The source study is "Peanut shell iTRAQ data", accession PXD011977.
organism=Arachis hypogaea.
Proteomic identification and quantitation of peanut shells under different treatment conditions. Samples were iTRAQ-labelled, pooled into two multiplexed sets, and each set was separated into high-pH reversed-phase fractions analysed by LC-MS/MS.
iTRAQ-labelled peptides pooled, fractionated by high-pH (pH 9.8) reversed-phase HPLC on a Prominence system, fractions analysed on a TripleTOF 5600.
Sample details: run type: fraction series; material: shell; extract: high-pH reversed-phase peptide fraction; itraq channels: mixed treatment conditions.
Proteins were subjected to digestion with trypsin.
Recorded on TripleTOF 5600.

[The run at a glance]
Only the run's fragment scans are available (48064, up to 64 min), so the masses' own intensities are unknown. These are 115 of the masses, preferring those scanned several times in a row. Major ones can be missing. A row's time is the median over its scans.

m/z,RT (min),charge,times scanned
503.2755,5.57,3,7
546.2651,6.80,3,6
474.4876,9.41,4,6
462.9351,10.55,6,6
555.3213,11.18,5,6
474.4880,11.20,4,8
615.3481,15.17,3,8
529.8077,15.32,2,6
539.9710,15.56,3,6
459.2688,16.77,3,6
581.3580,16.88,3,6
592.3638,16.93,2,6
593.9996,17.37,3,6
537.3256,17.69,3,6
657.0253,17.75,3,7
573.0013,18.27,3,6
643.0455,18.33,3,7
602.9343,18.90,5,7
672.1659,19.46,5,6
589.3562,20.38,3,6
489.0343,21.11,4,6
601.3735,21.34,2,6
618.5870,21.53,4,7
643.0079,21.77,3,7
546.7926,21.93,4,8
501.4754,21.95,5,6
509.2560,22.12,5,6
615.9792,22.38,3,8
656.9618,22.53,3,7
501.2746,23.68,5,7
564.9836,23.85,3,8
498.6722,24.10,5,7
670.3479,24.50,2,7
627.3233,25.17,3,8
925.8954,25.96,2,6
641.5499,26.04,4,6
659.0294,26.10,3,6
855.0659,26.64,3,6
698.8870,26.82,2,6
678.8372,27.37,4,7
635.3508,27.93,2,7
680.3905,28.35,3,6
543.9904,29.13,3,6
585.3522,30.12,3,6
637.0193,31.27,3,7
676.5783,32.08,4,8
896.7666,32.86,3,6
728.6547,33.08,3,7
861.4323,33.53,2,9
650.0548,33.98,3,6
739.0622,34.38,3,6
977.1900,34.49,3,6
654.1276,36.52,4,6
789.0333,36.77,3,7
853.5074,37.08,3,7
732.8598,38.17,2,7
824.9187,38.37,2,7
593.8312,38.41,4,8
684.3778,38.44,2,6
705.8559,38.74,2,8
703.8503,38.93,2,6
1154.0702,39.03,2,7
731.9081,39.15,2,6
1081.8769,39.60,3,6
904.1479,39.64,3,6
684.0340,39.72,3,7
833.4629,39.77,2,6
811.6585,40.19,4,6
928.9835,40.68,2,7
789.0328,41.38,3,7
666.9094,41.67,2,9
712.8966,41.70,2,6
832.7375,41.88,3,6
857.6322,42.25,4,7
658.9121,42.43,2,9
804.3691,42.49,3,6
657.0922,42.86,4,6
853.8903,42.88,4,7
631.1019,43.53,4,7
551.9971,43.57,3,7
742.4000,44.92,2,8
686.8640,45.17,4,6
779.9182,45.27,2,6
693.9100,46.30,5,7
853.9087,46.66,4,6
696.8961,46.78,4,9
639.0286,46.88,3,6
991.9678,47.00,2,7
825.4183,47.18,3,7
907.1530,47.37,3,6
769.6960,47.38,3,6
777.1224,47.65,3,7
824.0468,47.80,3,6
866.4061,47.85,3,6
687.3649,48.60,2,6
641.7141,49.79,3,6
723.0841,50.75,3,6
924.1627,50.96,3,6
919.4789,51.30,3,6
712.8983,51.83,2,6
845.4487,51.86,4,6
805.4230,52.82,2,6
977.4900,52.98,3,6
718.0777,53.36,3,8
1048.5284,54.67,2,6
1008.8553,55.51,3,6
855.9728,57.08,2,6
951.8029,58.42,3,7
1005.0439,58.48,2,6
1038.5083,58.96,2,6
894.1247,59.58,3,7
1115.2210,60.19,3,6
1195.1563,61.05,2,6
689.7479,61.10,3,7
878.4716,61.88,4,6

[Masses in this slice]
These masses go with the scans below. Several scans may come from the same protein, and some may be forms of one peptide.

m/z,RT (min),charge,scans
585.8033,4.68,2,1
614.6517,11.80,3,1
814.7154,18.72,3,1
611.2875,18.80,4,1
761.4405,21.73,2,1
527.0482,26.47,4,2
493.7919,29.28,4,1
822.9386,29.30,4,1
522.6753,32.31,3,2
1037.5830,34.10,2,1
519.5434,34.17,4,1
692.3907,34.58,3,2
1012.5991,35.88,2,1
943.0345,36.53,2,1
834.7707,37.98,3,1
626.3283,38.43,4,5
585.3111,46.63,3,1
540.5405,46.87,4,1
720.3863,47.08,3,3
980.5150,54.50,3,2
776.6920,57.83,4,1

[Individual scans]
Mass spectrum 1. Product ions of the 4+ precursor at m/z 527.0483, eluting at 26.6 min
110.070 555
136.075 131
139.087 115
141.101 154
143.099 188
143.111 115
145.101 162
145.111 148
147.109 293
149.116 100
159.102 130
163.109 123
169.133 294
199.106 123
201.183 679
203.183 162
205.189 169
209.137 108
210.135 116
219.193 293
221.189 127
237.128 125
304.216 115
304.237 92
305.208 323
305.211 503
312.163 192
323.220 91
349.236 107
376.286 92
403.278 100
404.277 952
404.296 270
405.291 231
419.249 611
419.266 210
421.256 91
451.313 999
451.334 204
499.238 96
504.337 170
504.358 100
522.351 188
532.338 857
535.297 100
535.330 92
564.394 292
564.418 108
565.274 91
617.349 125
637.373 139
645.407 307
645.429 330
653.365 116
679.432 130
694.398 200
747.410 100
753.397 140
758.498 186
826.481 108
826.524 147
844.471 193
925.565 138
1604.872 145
Peaks accounted for:
H immonium	110.07
cleaved tag	305.21
a1	376.29
b1	404.28
y1	451.31
y2	564.39
y3	679.43
y10 2+	753.40
y5	925.57
y11	1604.87
Possible peptides:
- [iTRAQ8plex]-VPVDNN[Deamidated]VHVFDLK[iTRAQ8plex], weak, 50%
- [iTRAQ8plex]-VPVDN[Deamidated]NVHVFDLK[iTRAQ8plex], weak, 45%

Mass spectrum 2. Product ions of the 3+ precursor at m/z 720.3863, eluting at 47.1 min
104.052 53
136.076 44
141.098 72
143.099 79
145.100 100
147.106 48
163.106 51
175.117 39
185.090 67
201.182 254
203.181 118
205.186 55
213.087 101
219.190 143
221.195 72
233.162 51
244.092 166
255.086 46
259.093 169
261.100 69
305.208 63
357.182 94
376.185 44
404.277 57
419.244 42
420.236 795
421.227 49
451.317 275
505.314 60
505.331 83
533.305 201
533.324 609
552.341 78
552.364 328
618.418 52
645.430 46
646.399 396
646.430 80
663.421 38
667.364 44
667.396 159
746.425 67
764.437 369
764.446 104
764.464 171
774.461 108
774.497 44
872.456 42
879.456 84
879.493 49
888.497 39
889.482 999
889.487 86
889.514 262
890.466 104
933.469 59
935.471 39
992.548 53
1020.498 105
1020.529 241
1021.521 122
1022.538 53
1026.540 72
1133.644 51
Peaks accounted for:
M immonium	104.05
DP-CO internal	185.09
DP internal	213.09
QD internal	244.09
LFD internal	376.19
b1	420.24
y1	451.32
a2	505.33
b2	533.32
y2	552.36
a3	618.42
b3	646.40
y3	667.40
y4-H2O	746.43
y4	764.45
b4	774.46
b5-NH3	872.46
y5	879.46
b5	889.49
b6	1020.53
y6	1026.54
Possible peptides:
- [iTRAQ8plex]-DILQDMLFDPDTK[iTRAQ8plex], very strong, 99%

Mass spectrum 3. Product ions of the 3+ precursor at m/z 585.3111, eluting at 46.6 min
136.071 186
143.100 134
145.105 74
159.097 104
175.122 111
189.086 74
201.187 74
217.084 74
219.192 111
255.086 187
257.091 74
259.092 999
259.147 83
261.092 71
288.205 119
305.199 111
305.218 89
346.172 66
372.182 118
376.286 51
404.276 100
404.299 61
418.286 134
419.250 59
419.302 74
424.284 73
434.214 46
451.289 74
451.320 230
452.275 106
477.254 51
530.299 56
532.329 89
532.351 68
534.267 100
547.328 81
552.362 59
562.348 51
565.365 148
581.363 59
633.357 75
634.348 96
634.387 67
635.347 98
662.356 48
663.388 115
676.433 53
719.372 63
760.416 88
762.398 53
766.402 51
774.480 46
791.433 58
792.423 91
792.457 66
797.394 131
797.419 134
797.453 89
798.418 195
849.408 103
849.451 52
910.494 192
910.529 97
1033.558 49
Peaks accounted for:
y1	175.12
y2	288.21
a1	376.29
b1	404.28
y4	534.27
b3	663.39
b4	792.42
y7	849.41
Possible peptides:
- [iTRAQ8plex]-VQMEISEVMDIR, strong, 90%

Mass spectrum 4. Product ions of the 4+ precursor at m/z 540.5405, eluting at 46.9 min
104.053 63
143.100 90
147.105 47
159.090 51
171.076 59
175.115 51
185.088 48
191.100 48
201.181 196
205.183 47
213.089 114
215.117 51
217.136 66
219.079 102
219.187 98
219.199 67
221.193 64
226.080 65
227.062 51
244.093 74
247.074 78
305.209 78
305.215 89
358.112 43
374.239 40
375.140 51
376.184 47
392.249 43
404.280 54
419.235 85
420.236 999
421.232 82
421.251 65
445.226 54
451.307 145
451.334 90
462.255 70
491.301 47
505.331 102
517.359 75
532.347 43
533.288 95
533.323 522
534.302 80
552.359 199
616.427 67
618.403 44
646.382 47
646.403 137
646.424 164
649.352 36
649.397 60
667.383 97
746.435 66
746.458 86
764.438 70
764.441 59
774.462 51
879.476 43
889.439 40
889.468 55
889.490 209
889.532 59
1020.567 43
Same neutral mass as scan 2, at another charge and at about the same time. Recurring here: that scan's b3, b4, b5, y1, y2, y3, y4 and y5.
Peaks accounted for:
M immonium	104.05
DM-CO internal	219.08
QD internal	244.09
DM internal	247.07
cleaved tag	305.21
LFD internal	376.18
a1	392.25
b1	420.24
y1	451.31
a2	505.33
b2	533.32
y2	552.36
a3	618.40
b3	646.40
y3	667.38
y4-H2O	746.44
y4	764.44
b4	774.46
y5	879.48
b5	889.49
Possible peptides:
- [iTRAQ8plex]-DILQDMLFDPDTK[iTRAQ8plex], very strong, 99%

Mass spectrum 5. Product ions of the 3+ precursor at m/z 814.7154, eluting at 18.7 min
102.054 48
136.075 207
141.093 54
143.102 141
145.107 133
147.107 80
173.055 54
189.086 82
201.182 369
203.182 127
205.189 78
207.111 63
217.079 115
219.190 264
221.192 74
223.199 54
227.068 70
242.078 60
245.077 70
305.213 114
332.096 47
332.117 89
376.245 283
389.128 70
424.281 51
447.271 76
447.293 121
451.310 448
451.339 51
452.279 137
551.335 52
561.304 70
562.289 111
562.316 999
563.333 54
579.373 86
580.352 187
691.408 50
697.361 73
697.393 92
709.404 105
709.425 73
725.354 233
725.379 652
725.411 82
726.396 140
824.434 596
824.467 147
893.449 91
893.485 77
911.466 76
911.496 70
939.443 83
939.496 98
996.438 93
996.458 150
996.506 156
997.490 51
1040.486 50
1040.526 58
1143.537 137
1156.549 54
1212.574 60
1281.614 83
Peaks accounted for:
E immonium	102.05
Y immonium	136.08
DG internal	173.06
SE-CO internal	189.09
SE internal	217.08
b1	376.25
SEDG internal	389.13
b2	447.29
y1	451.31
b3	562.32
y2-NH3	563.33
y2	580.35
y3	709.40
b4	725.38
b5	824.43
b6-H2O	893.45
b6	911.47
y5	939.44
y6	996.46
b7	1040.53
y7	1143.54
b9	1212.57
b10-H2O	1281.61
Possible peptides:
- [iTRAQ8plex]-AADYVSEDGSFGDDEEK[iTRAQ8plex], very strong, 99%

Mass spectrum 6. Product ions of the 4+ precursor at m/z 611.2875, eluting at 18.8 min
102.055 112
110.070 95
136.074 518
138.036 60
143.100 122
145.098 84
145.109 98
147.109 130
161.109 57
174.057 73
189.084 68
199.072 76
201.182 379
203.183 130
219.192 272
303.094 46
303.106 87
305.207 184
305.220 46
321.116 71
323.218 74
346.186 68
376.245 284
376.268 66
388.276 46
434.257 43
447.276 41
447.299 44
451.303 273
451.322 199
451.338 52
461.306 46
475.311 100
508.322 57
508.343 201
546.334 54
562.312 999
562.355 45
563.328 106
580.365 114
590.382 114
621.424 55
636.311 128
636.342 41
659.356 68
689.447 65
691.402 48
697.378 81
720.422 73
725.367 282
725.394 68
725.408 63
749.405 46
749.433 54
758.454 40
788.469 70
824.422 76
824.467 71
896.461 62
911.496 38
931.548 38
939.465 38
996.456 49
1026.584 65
Same neutral mass as scan 5, at another charge and at about the same time. Shared peaks include scan 5's b1, b3, b4 and y2.
Peaks accounted for:
E immonium	102.06
Y immonium	136.07
b1	376.25
y1	451.32
b3	562.31
y2-H2O	562.36
y2-NH3	563.33
y2	580.37
y3-H2O	691.40
b4	725.37
y4	824.42
b6	911.50
y5	939.47
Possible peptides:
- [iTRAQ8plex]-AADYVSEDGSFGDDEEK[iTRAQ8plex], very strong, 99%

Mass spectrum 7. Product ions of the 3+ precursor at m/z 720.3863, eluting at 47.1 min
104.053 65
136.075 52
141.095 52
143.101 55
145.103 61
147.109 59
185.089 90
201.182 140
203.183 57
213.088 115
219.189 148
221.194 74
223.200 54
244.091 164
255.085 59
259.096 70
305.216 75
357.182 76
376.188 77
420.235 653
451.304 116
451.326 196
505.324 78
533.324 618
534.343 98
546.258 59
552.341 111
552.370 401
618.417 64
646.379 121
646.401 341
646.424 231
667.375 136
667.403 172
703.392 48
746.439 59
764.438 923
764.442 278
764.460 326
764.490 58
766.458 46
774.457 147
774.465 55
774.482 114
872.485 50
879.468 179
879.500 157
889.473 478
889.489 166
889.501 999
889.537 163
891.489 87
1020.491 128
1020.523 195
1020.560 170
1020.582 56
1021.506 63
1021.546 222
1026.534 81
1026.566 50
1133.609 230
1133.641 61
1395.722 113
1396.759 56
The same precursor as scan 2 and at about the same time. Recurring here: scan 2's b5, b6, y1, y2, y3, y4, y5 and y6.
Peaks accounted for:
M immonium	104.05
LFD internal	376.19
b1	420.24
y1	451.33
a2	505.32
b2	533.32
y2	552.37
a3	618.42
b3	646.40
y3	667.40
y4-H2O	746.44
y4	764.44
b4	774.47
y5	879.47
b5	889.49
b6	1020.52
y6	1026.53
b7	1133.61
b9	1395.72
Possible peptides:
- [iTRAQ8plex]-DILQDMLFDPDTK[iTRAQ8plex], very strong, 99%

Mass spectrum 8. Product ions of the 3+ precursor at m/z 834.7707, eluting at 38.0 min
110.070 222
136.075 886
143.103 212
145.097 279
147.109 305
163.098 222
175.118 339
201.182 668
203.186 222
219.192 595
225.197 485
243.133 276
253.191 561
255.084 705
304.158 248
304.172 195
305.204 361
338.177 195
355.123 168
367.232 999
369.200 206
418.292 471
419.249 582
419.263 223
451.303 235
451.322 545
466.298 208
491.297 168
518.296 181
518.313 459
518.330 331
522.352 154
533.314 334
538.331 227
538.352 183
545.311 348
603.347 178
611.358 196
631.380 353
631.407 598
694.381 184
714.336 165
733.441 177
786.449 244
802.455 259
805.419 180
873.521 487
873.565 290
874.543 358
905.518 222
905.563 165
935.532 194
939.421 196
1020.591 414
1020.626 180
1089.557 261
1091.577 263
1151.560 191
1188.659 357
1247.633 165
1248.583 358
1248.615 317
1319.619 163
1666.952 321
Peaks accounted for:
H immonium	110.07
Y immonium	136.08
b1	419.25
y1	451.32
b2	518.33
y2	611.36
b3	631.41
y4	805.42
b5	873.52
b6	1020.59
y6	1151.56
y7	1248.58
y8	1319.62
Possible peptides:
- [iTRAQ8plex]-NVLLEFYAPWC[Carbamidomethyl]GHC[Carbamidomethyl]K[iTRAQ8plex], very strong, 99%

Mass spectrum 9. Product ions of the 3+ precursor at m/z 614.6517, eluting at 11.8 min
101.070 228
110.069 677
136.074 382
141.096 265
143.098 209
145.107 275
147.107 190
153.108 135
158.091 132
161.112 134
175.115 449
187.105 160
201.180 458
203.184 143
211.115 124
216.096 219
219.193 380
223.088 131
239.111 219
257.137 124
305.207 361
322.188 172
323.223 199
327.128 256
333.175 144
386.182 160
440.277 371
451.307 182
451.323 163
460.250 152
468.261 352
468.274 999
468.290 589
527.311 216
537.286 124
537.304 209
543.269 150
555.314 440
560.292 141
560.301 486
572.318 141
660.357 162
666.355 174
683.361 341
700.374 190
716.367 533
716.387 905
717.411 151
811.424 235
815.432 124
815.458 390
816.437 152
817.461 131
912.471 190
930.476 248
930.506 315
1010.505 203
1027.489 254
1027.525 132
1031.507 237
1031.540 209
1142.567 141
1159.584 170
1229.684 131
Peaks accounted for:
Q immonium	101.07
H immonium	110.07
Y immonium	136.07
y1-NH3	158.09
SQ internal	216.10
TH internal	239.11
y2	322.19
THF internal	386.18
a1	440.28
b1	468.27
a2	527.31
b2-H2O	537.30
y4-NH3	543.27
b2	555.31
y4	560.29
b3	683.36
y6	716.39
b4	811.42
y7	815.46
b5	912.47
y8	930.48
b6	1027.49
y9	1031.54
y10-NH3	1142.57
y10	1159.58
Possible peptides:
- [iTRAQ8plex]-YSQQTDVGVTHFR, very strong, 99%

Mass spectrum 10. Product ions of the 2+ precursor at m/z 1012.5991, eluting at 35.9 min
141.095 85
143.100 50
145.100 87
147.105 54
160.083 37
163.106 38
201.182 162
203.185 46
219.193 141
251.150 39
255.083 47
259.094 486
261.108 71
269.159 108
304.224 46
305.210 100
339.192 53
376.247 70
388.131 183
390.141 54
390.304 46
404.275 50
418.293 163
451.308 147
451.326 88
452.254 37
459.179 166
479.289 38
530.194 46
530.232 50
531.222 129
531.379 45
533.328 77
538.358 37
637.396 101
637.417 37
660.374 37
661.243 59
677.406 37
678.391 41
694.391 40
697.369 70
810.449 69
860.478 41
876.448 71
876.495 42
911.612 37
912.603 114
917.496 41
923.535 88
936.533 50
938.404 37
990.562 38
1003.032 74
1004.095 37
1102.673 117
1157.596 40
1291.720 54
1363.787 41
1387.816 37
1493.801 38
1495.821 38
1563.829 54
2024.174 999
Peaks accounted for:
cleaved tag	305.21
a1	390.30
b1	418.29
y1	451.33
b2	531.38
y2	637.40
b7	936.53
p-NH3 2+	1004.10
b11	1387.82
y11	1493.80
Possible peptides:
- [iTRAQ8plex]-LLGSSSSPIQIWK[iTRAQ8plex], strong, 90%

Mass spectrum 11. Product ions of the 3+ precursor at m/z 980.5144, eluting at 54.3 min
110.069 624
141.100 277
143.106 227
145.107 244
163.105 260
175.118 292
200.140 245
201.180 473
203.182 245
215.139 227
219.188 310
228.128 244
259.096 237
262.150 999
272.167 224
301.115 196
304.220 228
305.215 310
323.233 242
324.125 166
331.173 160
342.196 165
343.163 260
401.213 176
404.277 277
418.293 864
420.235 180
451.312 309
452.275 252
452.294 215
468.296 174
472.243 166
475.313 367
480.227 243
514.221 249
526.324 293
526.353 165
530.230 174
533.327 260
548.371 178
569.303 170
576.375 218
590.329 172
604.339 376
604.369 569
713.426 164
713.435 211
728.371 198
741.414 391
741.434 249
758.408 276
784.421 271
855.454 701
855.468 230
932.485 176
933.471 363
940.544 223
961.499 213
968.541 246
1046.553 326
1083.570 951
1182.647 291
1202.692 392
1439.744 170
Peaks accounted for: -
Possible peptides: no reliable match

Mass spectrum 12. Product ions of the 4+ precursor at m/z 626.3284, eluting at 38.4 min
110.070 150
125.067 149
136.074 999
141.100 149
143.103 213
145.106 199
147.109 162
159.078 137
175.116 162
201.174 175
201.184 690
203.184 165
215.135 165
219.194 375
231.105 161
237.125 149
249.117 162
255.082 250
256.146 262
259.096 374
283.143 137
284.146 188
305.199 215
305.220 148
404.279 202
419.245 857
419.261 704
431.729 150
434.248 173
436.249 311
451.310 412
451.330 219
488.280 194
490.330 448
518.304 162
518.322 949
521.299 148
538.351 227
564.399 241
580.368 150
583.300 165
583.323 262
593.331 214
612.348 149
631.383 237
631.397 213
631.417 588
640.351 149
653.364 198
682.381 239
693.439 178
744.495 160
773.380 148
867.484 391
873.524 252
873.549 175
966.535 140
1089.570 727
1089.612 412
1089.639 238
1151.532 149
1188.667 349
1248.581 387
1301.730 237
The same neutral mass as scan 8, at another charge and at about the same time. Shared peaks include scan 8's b2, b3, b5, y1 and y7.
Peaks accounted for:
H immonium	110.07
Y immonium	136.07
b1	419.26
y1	451.31
a2	490.33
b2	518.32
y2-H2O	593.33
b3	631.42
b4	744.50
b5	873.52
y6	1151.53
y7	1248.58
Possible peptides:
- [iTRAQ8plex]-NVLLEFYAPWC[Carbamidomethyl]GHC[Carbamidomethyl]K[iTRAQ8plex], very strong, 99%

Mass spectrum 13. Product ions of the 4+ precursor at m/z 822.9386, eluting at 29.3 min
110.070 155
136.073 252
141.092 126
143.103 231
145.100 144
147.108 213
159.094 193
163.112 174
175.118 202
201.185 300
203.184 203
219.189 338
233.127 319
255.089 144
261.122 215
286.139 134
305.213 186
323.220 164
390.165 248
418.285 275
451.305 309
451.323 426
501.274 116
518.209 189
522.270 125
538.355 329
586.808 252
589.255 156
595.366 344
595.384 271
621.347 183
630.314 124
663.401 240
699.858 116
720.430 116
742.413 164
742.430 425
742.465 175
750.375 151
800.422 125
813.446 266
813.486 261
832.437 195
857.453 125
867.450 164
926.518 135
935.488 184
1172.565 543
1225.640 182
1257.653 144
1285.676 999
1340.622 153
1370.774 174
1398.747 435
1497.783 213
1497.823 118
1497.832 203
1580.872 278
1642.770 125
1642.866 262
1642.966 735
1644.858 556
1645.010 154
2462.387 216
Peaks accounted for:
H immonium	110.07
Y immonium	136.07
TSP internal	286.14
cleaved tag	305.21
PYE internal	390.17
y1	451.32
b7 2+	522.27
y2	538.36
y3	595.37
b3	621.35
b4	720.43
y4	742.43
y5	813.49
b15-H2O 2+	935.49
b8	1172.57
b9	1285.68
b10	1398.75
b11	1497.82
b12-H2O	1580.87
p 2+	1644.86
Possible peptides:
- [iTRAQ8plex]-TTNVHGEELIVTTTSPYEQAAFGSK[iTRAQ8plex], very strong, 99%

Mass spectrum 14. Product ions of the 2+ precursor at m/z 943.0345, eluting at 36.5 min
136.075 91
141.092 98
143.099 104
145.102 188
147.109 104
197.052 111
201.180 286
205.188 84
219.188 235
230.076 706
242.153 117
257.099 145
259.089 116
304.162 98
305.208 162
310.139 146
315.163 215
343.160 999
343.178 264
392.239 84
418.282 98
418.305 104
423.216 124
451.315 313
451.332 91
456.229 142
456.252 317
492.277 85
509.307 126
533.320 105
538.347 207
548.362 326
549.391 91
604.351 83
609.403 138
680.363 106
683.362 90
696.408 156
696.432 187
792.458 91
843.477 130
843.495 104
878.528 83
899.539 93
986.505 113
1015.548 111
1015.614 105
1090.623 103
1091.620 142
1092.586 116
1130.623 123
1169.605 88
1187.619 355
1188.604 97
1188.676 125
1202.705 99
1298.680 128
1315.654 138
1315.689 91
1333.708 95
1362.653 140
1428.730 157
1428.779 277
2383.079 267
Peaks accounted for:
Y immonium	136.08
cleaved tag	305.21
b1	392.24
y1	451.32
b4	683.36
y5	899.54
b7	986.51
y8	1202.71
b10-H2O	1315.69
b10	1333.71
Possible peptides:
- [iTRAQ8plex]-SAGYGFVSFLTK[iTRAQ8plex], strong, 90%

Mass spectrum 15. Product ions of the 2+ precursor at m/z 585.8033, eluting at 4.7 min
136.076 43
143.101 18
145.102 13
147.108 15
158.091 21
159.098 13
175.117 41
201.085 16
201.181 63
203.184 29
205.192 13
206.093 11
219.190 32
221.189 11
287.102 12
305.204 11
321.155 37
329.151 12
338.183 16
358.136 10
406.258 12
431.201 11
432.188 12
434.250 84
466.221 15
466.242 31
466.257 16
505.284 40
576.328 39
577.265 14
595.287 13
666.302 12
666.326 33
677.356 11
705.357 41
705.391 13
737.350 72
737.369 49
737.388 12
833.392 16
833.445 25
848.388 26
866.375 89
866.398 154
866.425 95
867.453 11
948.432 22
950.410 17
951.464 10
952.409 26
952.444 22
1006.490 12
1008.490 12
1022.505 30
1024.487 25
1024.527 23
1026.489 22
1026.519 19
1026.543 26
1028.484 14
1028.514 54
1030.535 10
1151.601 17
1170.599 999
Peaks accounted for:
Y immonium	136.08
y1-NH3	158.09
y1	175.12
y2-NH3	321.16
y2	338.18
a1	406.26
b1	434.25
y3	466.24
b2	505.28
b3	576.33
y4-H2O	577.27
y4	595.29
y5	666.33
y6	737.35
b5	833.45
p	1170.60
Possible peptides:
- [iTRAQ8plex]-EAAEQYR, very strong, 99%

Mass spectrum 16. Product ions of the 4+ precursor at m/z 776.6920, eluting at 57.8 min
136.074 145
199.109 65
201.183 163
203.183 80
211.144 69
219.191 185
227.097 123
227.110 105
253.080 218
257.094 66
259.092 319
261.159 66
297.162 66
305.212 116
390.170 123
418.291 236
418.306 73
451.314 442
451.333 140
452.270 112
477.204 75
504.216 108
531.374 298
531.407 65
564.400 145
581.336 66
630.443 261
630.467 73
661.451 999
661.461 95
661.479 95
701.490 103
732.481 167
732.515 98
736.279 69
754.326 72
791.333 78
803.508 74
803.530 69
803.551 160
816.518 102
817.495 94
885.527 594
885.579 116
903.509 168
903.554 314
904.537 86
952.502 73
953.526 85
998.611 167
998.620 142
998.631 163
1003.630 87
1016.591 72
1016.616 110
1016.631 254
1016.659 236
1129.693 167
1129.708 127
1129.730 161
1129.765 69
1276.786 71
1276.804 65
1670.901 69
Peaks accounted for:
Y immonium	136.07
PL internal	211.14
LF internal	261.16
cleaved tag	305.21
b1	418.29
y1	451.31
b2	531.37
y2	564.40
b3	630.44
y3	661.45
b4	701.49
y4	732.48
y5	803.53
b5	816.52
b6-H2O	885.53
b6	903.55
b7-H2O	998.62
y7	1003.63
b7	1016.63
b8	1129.71
b9	1276.79
Possible peptides:
- [iTRAQ8plex]-ILVADSILFASPEYNYSIAAPLK[iTRAQ8plex], very strong, 99%

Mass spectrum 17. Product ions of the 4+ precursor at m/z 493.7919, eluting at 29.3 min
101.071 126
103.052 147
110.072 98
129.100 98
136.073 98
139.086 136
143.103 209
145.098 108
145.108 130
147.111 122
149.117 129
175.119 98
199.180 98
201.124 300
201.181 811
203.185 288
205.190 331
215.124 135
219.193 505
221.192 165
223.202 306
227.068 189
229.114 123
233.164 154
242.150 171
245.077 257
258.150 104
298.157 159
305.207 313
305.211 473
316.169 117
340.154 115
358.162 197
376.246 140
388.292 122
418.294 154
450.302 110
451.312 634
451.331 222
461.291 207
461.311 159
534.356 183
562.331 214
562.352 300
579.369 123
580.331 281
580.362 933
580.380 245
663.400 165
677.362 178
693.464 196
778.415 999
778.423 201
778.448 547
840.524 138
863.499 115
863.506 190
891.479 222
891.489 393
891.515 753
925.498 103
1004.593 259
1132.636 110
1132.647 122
Peaks accounted for:
Q immonium	101.07
cleaved tag	305.21
EDI internal	358.16
y1	451.31
b2	534.36
y2-H2O	562.35
y2	580.36
b3	663.40
b4	778.42
y4	840.52
b5	891.52
b6	1004.59
b7	1132.65
Possible peptides:
- TK[iTRAQ8plex]EDIIQFIEK[iTRAQ8plex], very strong, 99%

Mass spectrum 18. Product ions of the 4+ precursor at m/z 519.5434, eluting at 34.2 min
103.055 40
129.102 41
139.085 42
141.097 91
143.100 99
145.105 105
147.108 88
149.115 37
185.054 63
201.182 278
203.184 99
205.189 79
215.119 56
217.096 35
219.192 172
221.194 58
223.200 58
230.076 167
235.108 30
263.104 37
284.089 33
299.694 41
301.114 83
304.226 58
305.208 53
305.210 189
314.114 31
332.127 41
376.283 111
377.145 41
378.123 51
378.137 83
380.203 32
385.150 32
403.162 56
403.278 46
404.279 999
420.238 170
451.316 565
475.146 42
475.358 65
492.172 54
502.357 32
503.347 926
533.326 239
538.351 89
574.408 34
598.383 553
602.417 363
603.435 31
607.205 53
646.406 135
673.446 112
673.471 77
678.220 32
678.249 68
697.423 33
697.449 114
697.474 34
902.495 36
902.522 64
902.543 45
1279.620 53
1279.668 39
Peaks accounted for:
NN[Deamidated] internal	230.08
N[Deamidated]F-CO internal	235.11
N[Deamidated]F internal	263.10
y2 2+	299.69
ANN[Deamidated] internal	301.11
cleaved tag	305.21
a1	376.28
NN[Deamidated]F internal	377.15
b1	404.28
y1	451.32
a2	475.36
NN[Deamidated]FD internal	492.17
b2	503.35
y2	598.38
b3	602.42
b4	673.45
y3	697.45
b6	902.52
Possible peptides:
- [iTRAQ8plex]-VVVANN[Deamidated]FDDVVFK[iTRAQ8plex], weak, 60%
- [iTRAQ8plex]-VVVAN[Deamidated]NFDDVVFK[iTRAQ8plex], weak, 40%

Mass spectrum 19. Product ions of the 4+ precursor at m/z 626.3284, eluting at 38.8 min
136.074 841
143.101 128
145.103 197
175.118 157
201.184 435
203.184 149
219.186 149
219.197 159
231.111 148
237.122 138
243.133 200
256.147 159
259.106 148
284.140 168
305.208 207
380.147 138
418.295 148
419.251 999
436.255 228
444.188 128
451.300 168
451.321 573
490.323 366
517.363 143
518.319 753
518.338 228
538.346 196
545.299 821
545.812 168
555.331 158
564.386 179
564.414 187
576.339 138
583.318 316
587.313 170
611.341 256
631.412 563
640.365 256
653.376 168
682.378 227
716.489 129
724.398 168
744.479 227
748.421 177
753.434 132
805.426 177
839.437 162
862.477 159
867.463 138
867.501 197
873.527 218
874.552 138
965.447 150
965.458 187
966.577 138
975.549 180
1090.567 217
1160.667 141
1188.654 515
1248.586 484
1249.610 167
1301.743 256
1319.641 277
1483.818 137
Same precursor as scan 12 and at about the same time. Shared peaks include scan 12's b1, b2, b3, b4, b5, y1 and y7.
Peaks accounted for:
Y immonium	136.07
cleaved tag	305.21
b1	419.25
y1	451.32
a2	490.32
b2	518.32
y2	611.34
b3	631.41
a4	716.49
b4	744.48
y3	748.42
y4	805.43
b5	873.53
y5	965.46
y7	1248.59
y8	1319.64
Possible peptides:
- [iTRAQ8plex]-NVLLEFYAPWC[Carbamidomethyl]GHC[Carbamidomethyl]K[iTRAQ8plex], very strong, 99%

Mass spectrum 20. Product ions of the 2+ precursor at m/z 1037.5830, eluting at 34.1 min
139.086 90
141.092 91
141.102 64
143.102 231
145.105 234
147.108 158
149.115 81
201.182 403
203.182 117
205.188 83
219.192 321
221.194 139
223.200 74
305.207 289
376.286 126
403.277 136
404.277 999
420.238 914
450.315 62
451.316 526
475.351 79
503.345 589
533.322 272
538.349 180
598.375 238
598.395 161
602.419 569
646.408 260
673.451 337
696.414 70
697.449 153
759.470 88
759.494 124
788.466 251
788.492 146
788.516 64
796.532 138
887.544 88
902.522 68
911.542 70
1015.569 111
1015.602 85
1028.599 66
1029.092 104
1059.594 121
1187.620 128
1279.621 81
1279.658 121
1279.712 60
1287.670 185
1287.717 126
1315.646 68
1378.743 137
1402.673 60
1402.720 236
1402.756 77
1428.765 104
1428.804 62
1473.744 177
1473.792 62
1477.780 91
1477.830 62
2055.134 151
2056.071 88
Peaks accounted for:
a1	376.29
b1	404.28
y1	451.32
a2	475.35
b2	503.35
y2	598.38
b3	602.42
b4	673.45
y3	697.45
y4	796.53
y5	911.54
y8	1287.67
Possible peptides:
- [iTRAQ8plex]-VVVANNFDDVVFK[iTRAQ8plex], very strong, 99%

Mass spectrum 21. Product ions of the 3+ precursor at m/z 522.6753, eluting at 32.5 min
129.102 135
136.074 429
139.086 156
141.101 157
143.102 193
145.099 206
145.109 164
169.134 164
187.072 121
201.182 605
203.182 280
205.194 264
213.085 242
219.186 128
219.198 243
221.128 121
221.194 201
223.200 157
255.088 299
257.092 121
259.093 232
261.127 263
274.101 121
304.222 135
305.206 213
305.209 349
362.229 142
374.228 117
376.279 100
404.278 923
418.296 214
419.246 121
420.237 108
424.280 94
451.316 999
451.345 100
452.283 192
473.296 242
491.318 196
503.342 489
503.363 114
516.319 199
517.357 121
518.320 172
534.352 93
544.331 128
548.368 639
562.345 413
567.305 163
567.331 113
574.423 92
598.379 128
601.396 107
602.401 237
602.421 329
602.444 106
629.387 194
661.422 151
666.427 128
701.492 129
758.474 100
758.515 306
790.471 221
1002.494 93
Peaks accounted for:
cleaved tag	305.21
a1	376.28
b1	404.28
y1	451.32
b2	503.34
y2	548.37
a3	574.42
b3	602.42
b4	701.49
b5	758.52
Possible peptides:
- [iTRAQ8plex]-VVVVGIFPK[iTRAQ8plex], very strong, 99%

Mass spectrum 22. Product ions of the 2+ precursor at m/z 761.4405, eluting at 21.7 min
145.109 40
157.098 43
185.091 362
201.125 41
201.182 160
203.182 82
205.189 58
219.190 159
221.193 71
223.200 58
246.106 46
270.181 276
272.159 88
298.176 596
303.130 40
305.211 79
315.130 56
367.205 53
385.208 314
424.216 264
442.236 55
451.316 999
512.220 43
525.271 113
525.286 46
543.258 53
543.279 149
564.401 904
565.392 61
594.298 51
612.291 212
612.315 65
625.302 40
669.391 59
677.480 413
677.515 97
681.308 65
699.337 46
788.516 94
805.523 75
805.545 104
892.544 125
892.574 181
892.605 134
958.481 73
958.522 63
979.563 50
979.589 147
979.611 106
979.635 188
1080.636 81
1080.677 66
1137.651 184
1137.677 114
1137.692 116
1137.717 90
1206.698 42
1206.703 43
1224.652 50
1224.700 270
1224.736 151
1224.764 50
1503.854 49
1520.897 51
Peaks accounted for:
a2	157.10
b2	185.09
LS internal	201.13
SGT internal	246.11
a3	270.18
ALS internal	272.16
b3	298.18
SSQ internal	303.13
cleaved tag	305.21
b4-H2O	367.21
b4	385.21
b5-H2O	424.22
b5	442.24
y1	451.32
b6-H2O	525.27
b6	543.28
y2	564.40
b7-H2O	612.29
y10 2+	669.39
y3	677.48
b8-H2O	699.34
y4-NH3	788.52
y4	805.55
y5	892.57
b10	958.48
y6	979.61
y7	1080.64
y8	1137.68
y9-H2O	1206.70
y9	1224.70
Possible peptides:
- [Acetyl]-AALSGTSSQIIK[iTRAQ8plex], very strong, 99%

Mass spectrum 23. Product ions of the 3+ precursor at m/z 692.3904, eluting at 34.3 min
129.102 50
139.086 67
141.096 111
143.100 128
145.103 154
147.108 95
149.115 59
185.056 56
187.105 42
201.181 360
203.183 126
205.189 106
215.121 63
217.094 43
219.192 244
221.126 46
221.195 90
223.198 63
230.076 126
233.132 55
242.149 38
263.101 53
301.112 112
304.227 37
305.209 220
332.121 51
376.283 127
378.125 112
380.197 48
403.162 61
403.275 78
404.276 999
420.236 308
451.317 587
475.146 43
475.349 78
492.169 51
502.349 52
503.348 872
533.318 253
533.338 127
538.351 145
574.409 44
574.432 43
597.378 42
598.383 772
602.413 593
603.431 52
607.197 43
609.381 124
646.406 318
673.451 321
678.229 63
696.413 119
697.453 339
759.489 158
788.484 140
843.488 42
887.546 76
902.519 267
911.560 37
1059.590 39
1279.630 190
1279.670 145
Compared with scan 20, this peptide measures about 1.00 Da heavier. Shared peaks include that scan's b1, b2, b3, b4, y1, y2, y3 and y5.
Peaks accounted for:
N[Deamidated]N internal	230.08
FD internal	263.10
AN[Deamidated]N internal	301.11
cleaved tag	305.21
a1	376.28
FDD internal	378.13
b1	404.28
y1	451.32
a2	475.35
N[Deamidated]NFD internal	492.17
b2	503.35
a3	574.41
y2	598.38
b3	602.41
b4	673.45
y3	697.45
b5	788.48
b6	902.52
y5	911.56
b9	1279.63
Possible peptides:
- [iTRAQ8plex]-VVVAN[Deamidated]NFDDVVFK[iTRAQ8plex], strong, 95%
- [iTRAQ8plex]-VVVANN[Deamidated]FDDVVFK[iTRAQ8plex], very weak, 5%

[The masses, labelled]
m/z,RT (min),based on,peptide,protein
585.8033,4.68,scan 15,[iTRAQ8plex]-EAAEQYR,Protein disulfide-isomerase (A0A445C9Y8)
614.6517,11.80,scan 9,[iTRAQ8plex]-YSQQTDVGVTHFR,MPN domain-containing protein (A0A445CIN5)
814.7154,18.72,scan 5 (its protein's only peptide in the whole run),[iTRAQ8plex]-AADYVSEDGSFGDDEEK[iTRAQ8plex],peptidylprolyl isomerase (A0A445CXL3) (rests on one peptide)
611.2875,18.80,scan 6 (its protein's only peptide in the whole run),[iTRAQ8plex]-AADYVSEDGSFGDDEEK[iTRAQ8plex],peptidylprolyl isomerase (A0A445CXL3) (rests on one peptide)
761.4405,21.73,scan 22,[Acetyl]-AALSGTSSQIIK[iTRAQ8plex],NAD(P)H dehydrogenase (quinone) (A0A445CZQ9)
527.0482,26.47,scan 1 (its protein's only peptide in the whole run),[iTRAQ8plex]-VPVDNN[Deamidated]VHVFDLK[iTRAQ8plex] (site uncertain),Nitrile-specifier protein (A0A444ZBG5) (rests on one peptide)
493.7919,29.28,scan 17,TK[iTRAQ8plex]EDIIQFIEK[iTRAQ8plex],Protein disulfide-isomerase (A0A445C9Y8)
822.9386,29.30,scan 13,[iTRAQ8plex]-TTNVHGEELIVTTTSPYEQAAFGSK[iTRAQ8plex],MPN domain-containing protein (A0A445CIN5)
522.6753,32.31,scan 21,[iTRAQ8plex]-VVVVGIFPK[iTRAQ8plex],Protein disulfide-isomerase (A0A445C9Y8)
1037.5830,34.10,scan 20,[iTRAQ8plex]-VVVANNFDDVVFK[iTRAQ8plex],Protein disulfide-isomerase (A0A445C9Y8)
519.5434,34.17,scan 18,[iTRAQ8plex]-VVVANN[Deamidated]FDDVVFK[iTRAQ8plex] (site uncertain),Protein disulfide-isomerase (A0A445C9Y8)
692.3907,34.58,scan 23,[iTRAQ8plex]-VVVAN[Deamidated]NFDDVVFK[iTRAQ8plex] (site uncertain),Protein disulfide-isomerase (A0A445C9Y8)
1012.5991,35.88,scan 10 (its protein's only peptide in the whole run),[iTRAQ8plex]-LLGSSSSPIQIWK[iTRAQ8plex],FGGY carbohydrate kinase domain-containing protein (A0A445ENE8) (rests on one peptide)
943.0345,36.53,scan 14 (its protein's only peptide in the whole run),[iTRAQ8plex]-SAGYGFVSFLTK[iTRAQ8plex],RRM domain-containing protein (A0A444WVN4) (rests on one peptide)
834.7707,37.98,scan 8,[iTRAQ8plex]-NVLLEFYAPWC[Carbamidomethyl]GHC[Carbamidomethyl]K[iTRAQ8plex],Protein disulfide-isomerase (A0A445C9Y8)
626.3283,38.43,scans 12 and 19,[iTRAQ8plex]-NVLLEFYAPWC[Carbamidomethyl]GHC[Carbamidomethyl]K[iTRAQ8plex],Protein disulfide-isomerase (A0A445C9Y8)
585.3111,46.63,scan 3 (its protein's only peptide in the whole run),[iTRAQ8plex]-VQMEISEVMDIR,MHD1 domain-containing protein (A0A444XZA6) (rests on one peptide)
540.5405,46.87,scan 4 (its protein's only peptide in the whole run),[iTRAQ8plex]-DILQDMLFDPDTK[iTRAQ8plex],RRM domain-containing protein (A0A444ZB65) (rests on one peptide)
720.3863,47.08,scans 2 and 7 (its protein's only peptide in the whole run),[iTRAQ8plex]-DILQDMLFDPDTK[iTRAQ8plex],RRM domain-containing protein (A0A444ZB65) (rests on one peptide)
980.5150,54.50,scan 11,no label,-
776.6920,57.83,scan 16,[iTRAQ8plex]-ILVADSILFASPEYNYSIAAPLK[iTRAQ8plex],NAD(P)H dehydrogenase (quinone) (A0A445CZQ9)

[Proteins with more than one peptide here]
- Scans 8, 12, 15, 17, 18, 19, 20, 21 and 23: 5 peptides of Protein disulfide-isomerase (Ahy_A07g033739, A0A445C9Y8). These scans cover residues 166-174, 294-300, 382-394, 398-412 and 473-483 of its 509 residues.
- Scans 9 and 13: 2 peptides of MPN domain-containing protein (Ahy_A07g037399, A0A445CIN5). These scans cover residues 1360-1372 and 2056-2080 of its 2346 residues.
- Scans 16 and 22: 2 peptides of NAD(P)H dehydrogenase (quinone) (Ahy_A05g022130, A0A445CZQ9). These scans cover residues 2-13 and 79-101 of its 198 residues.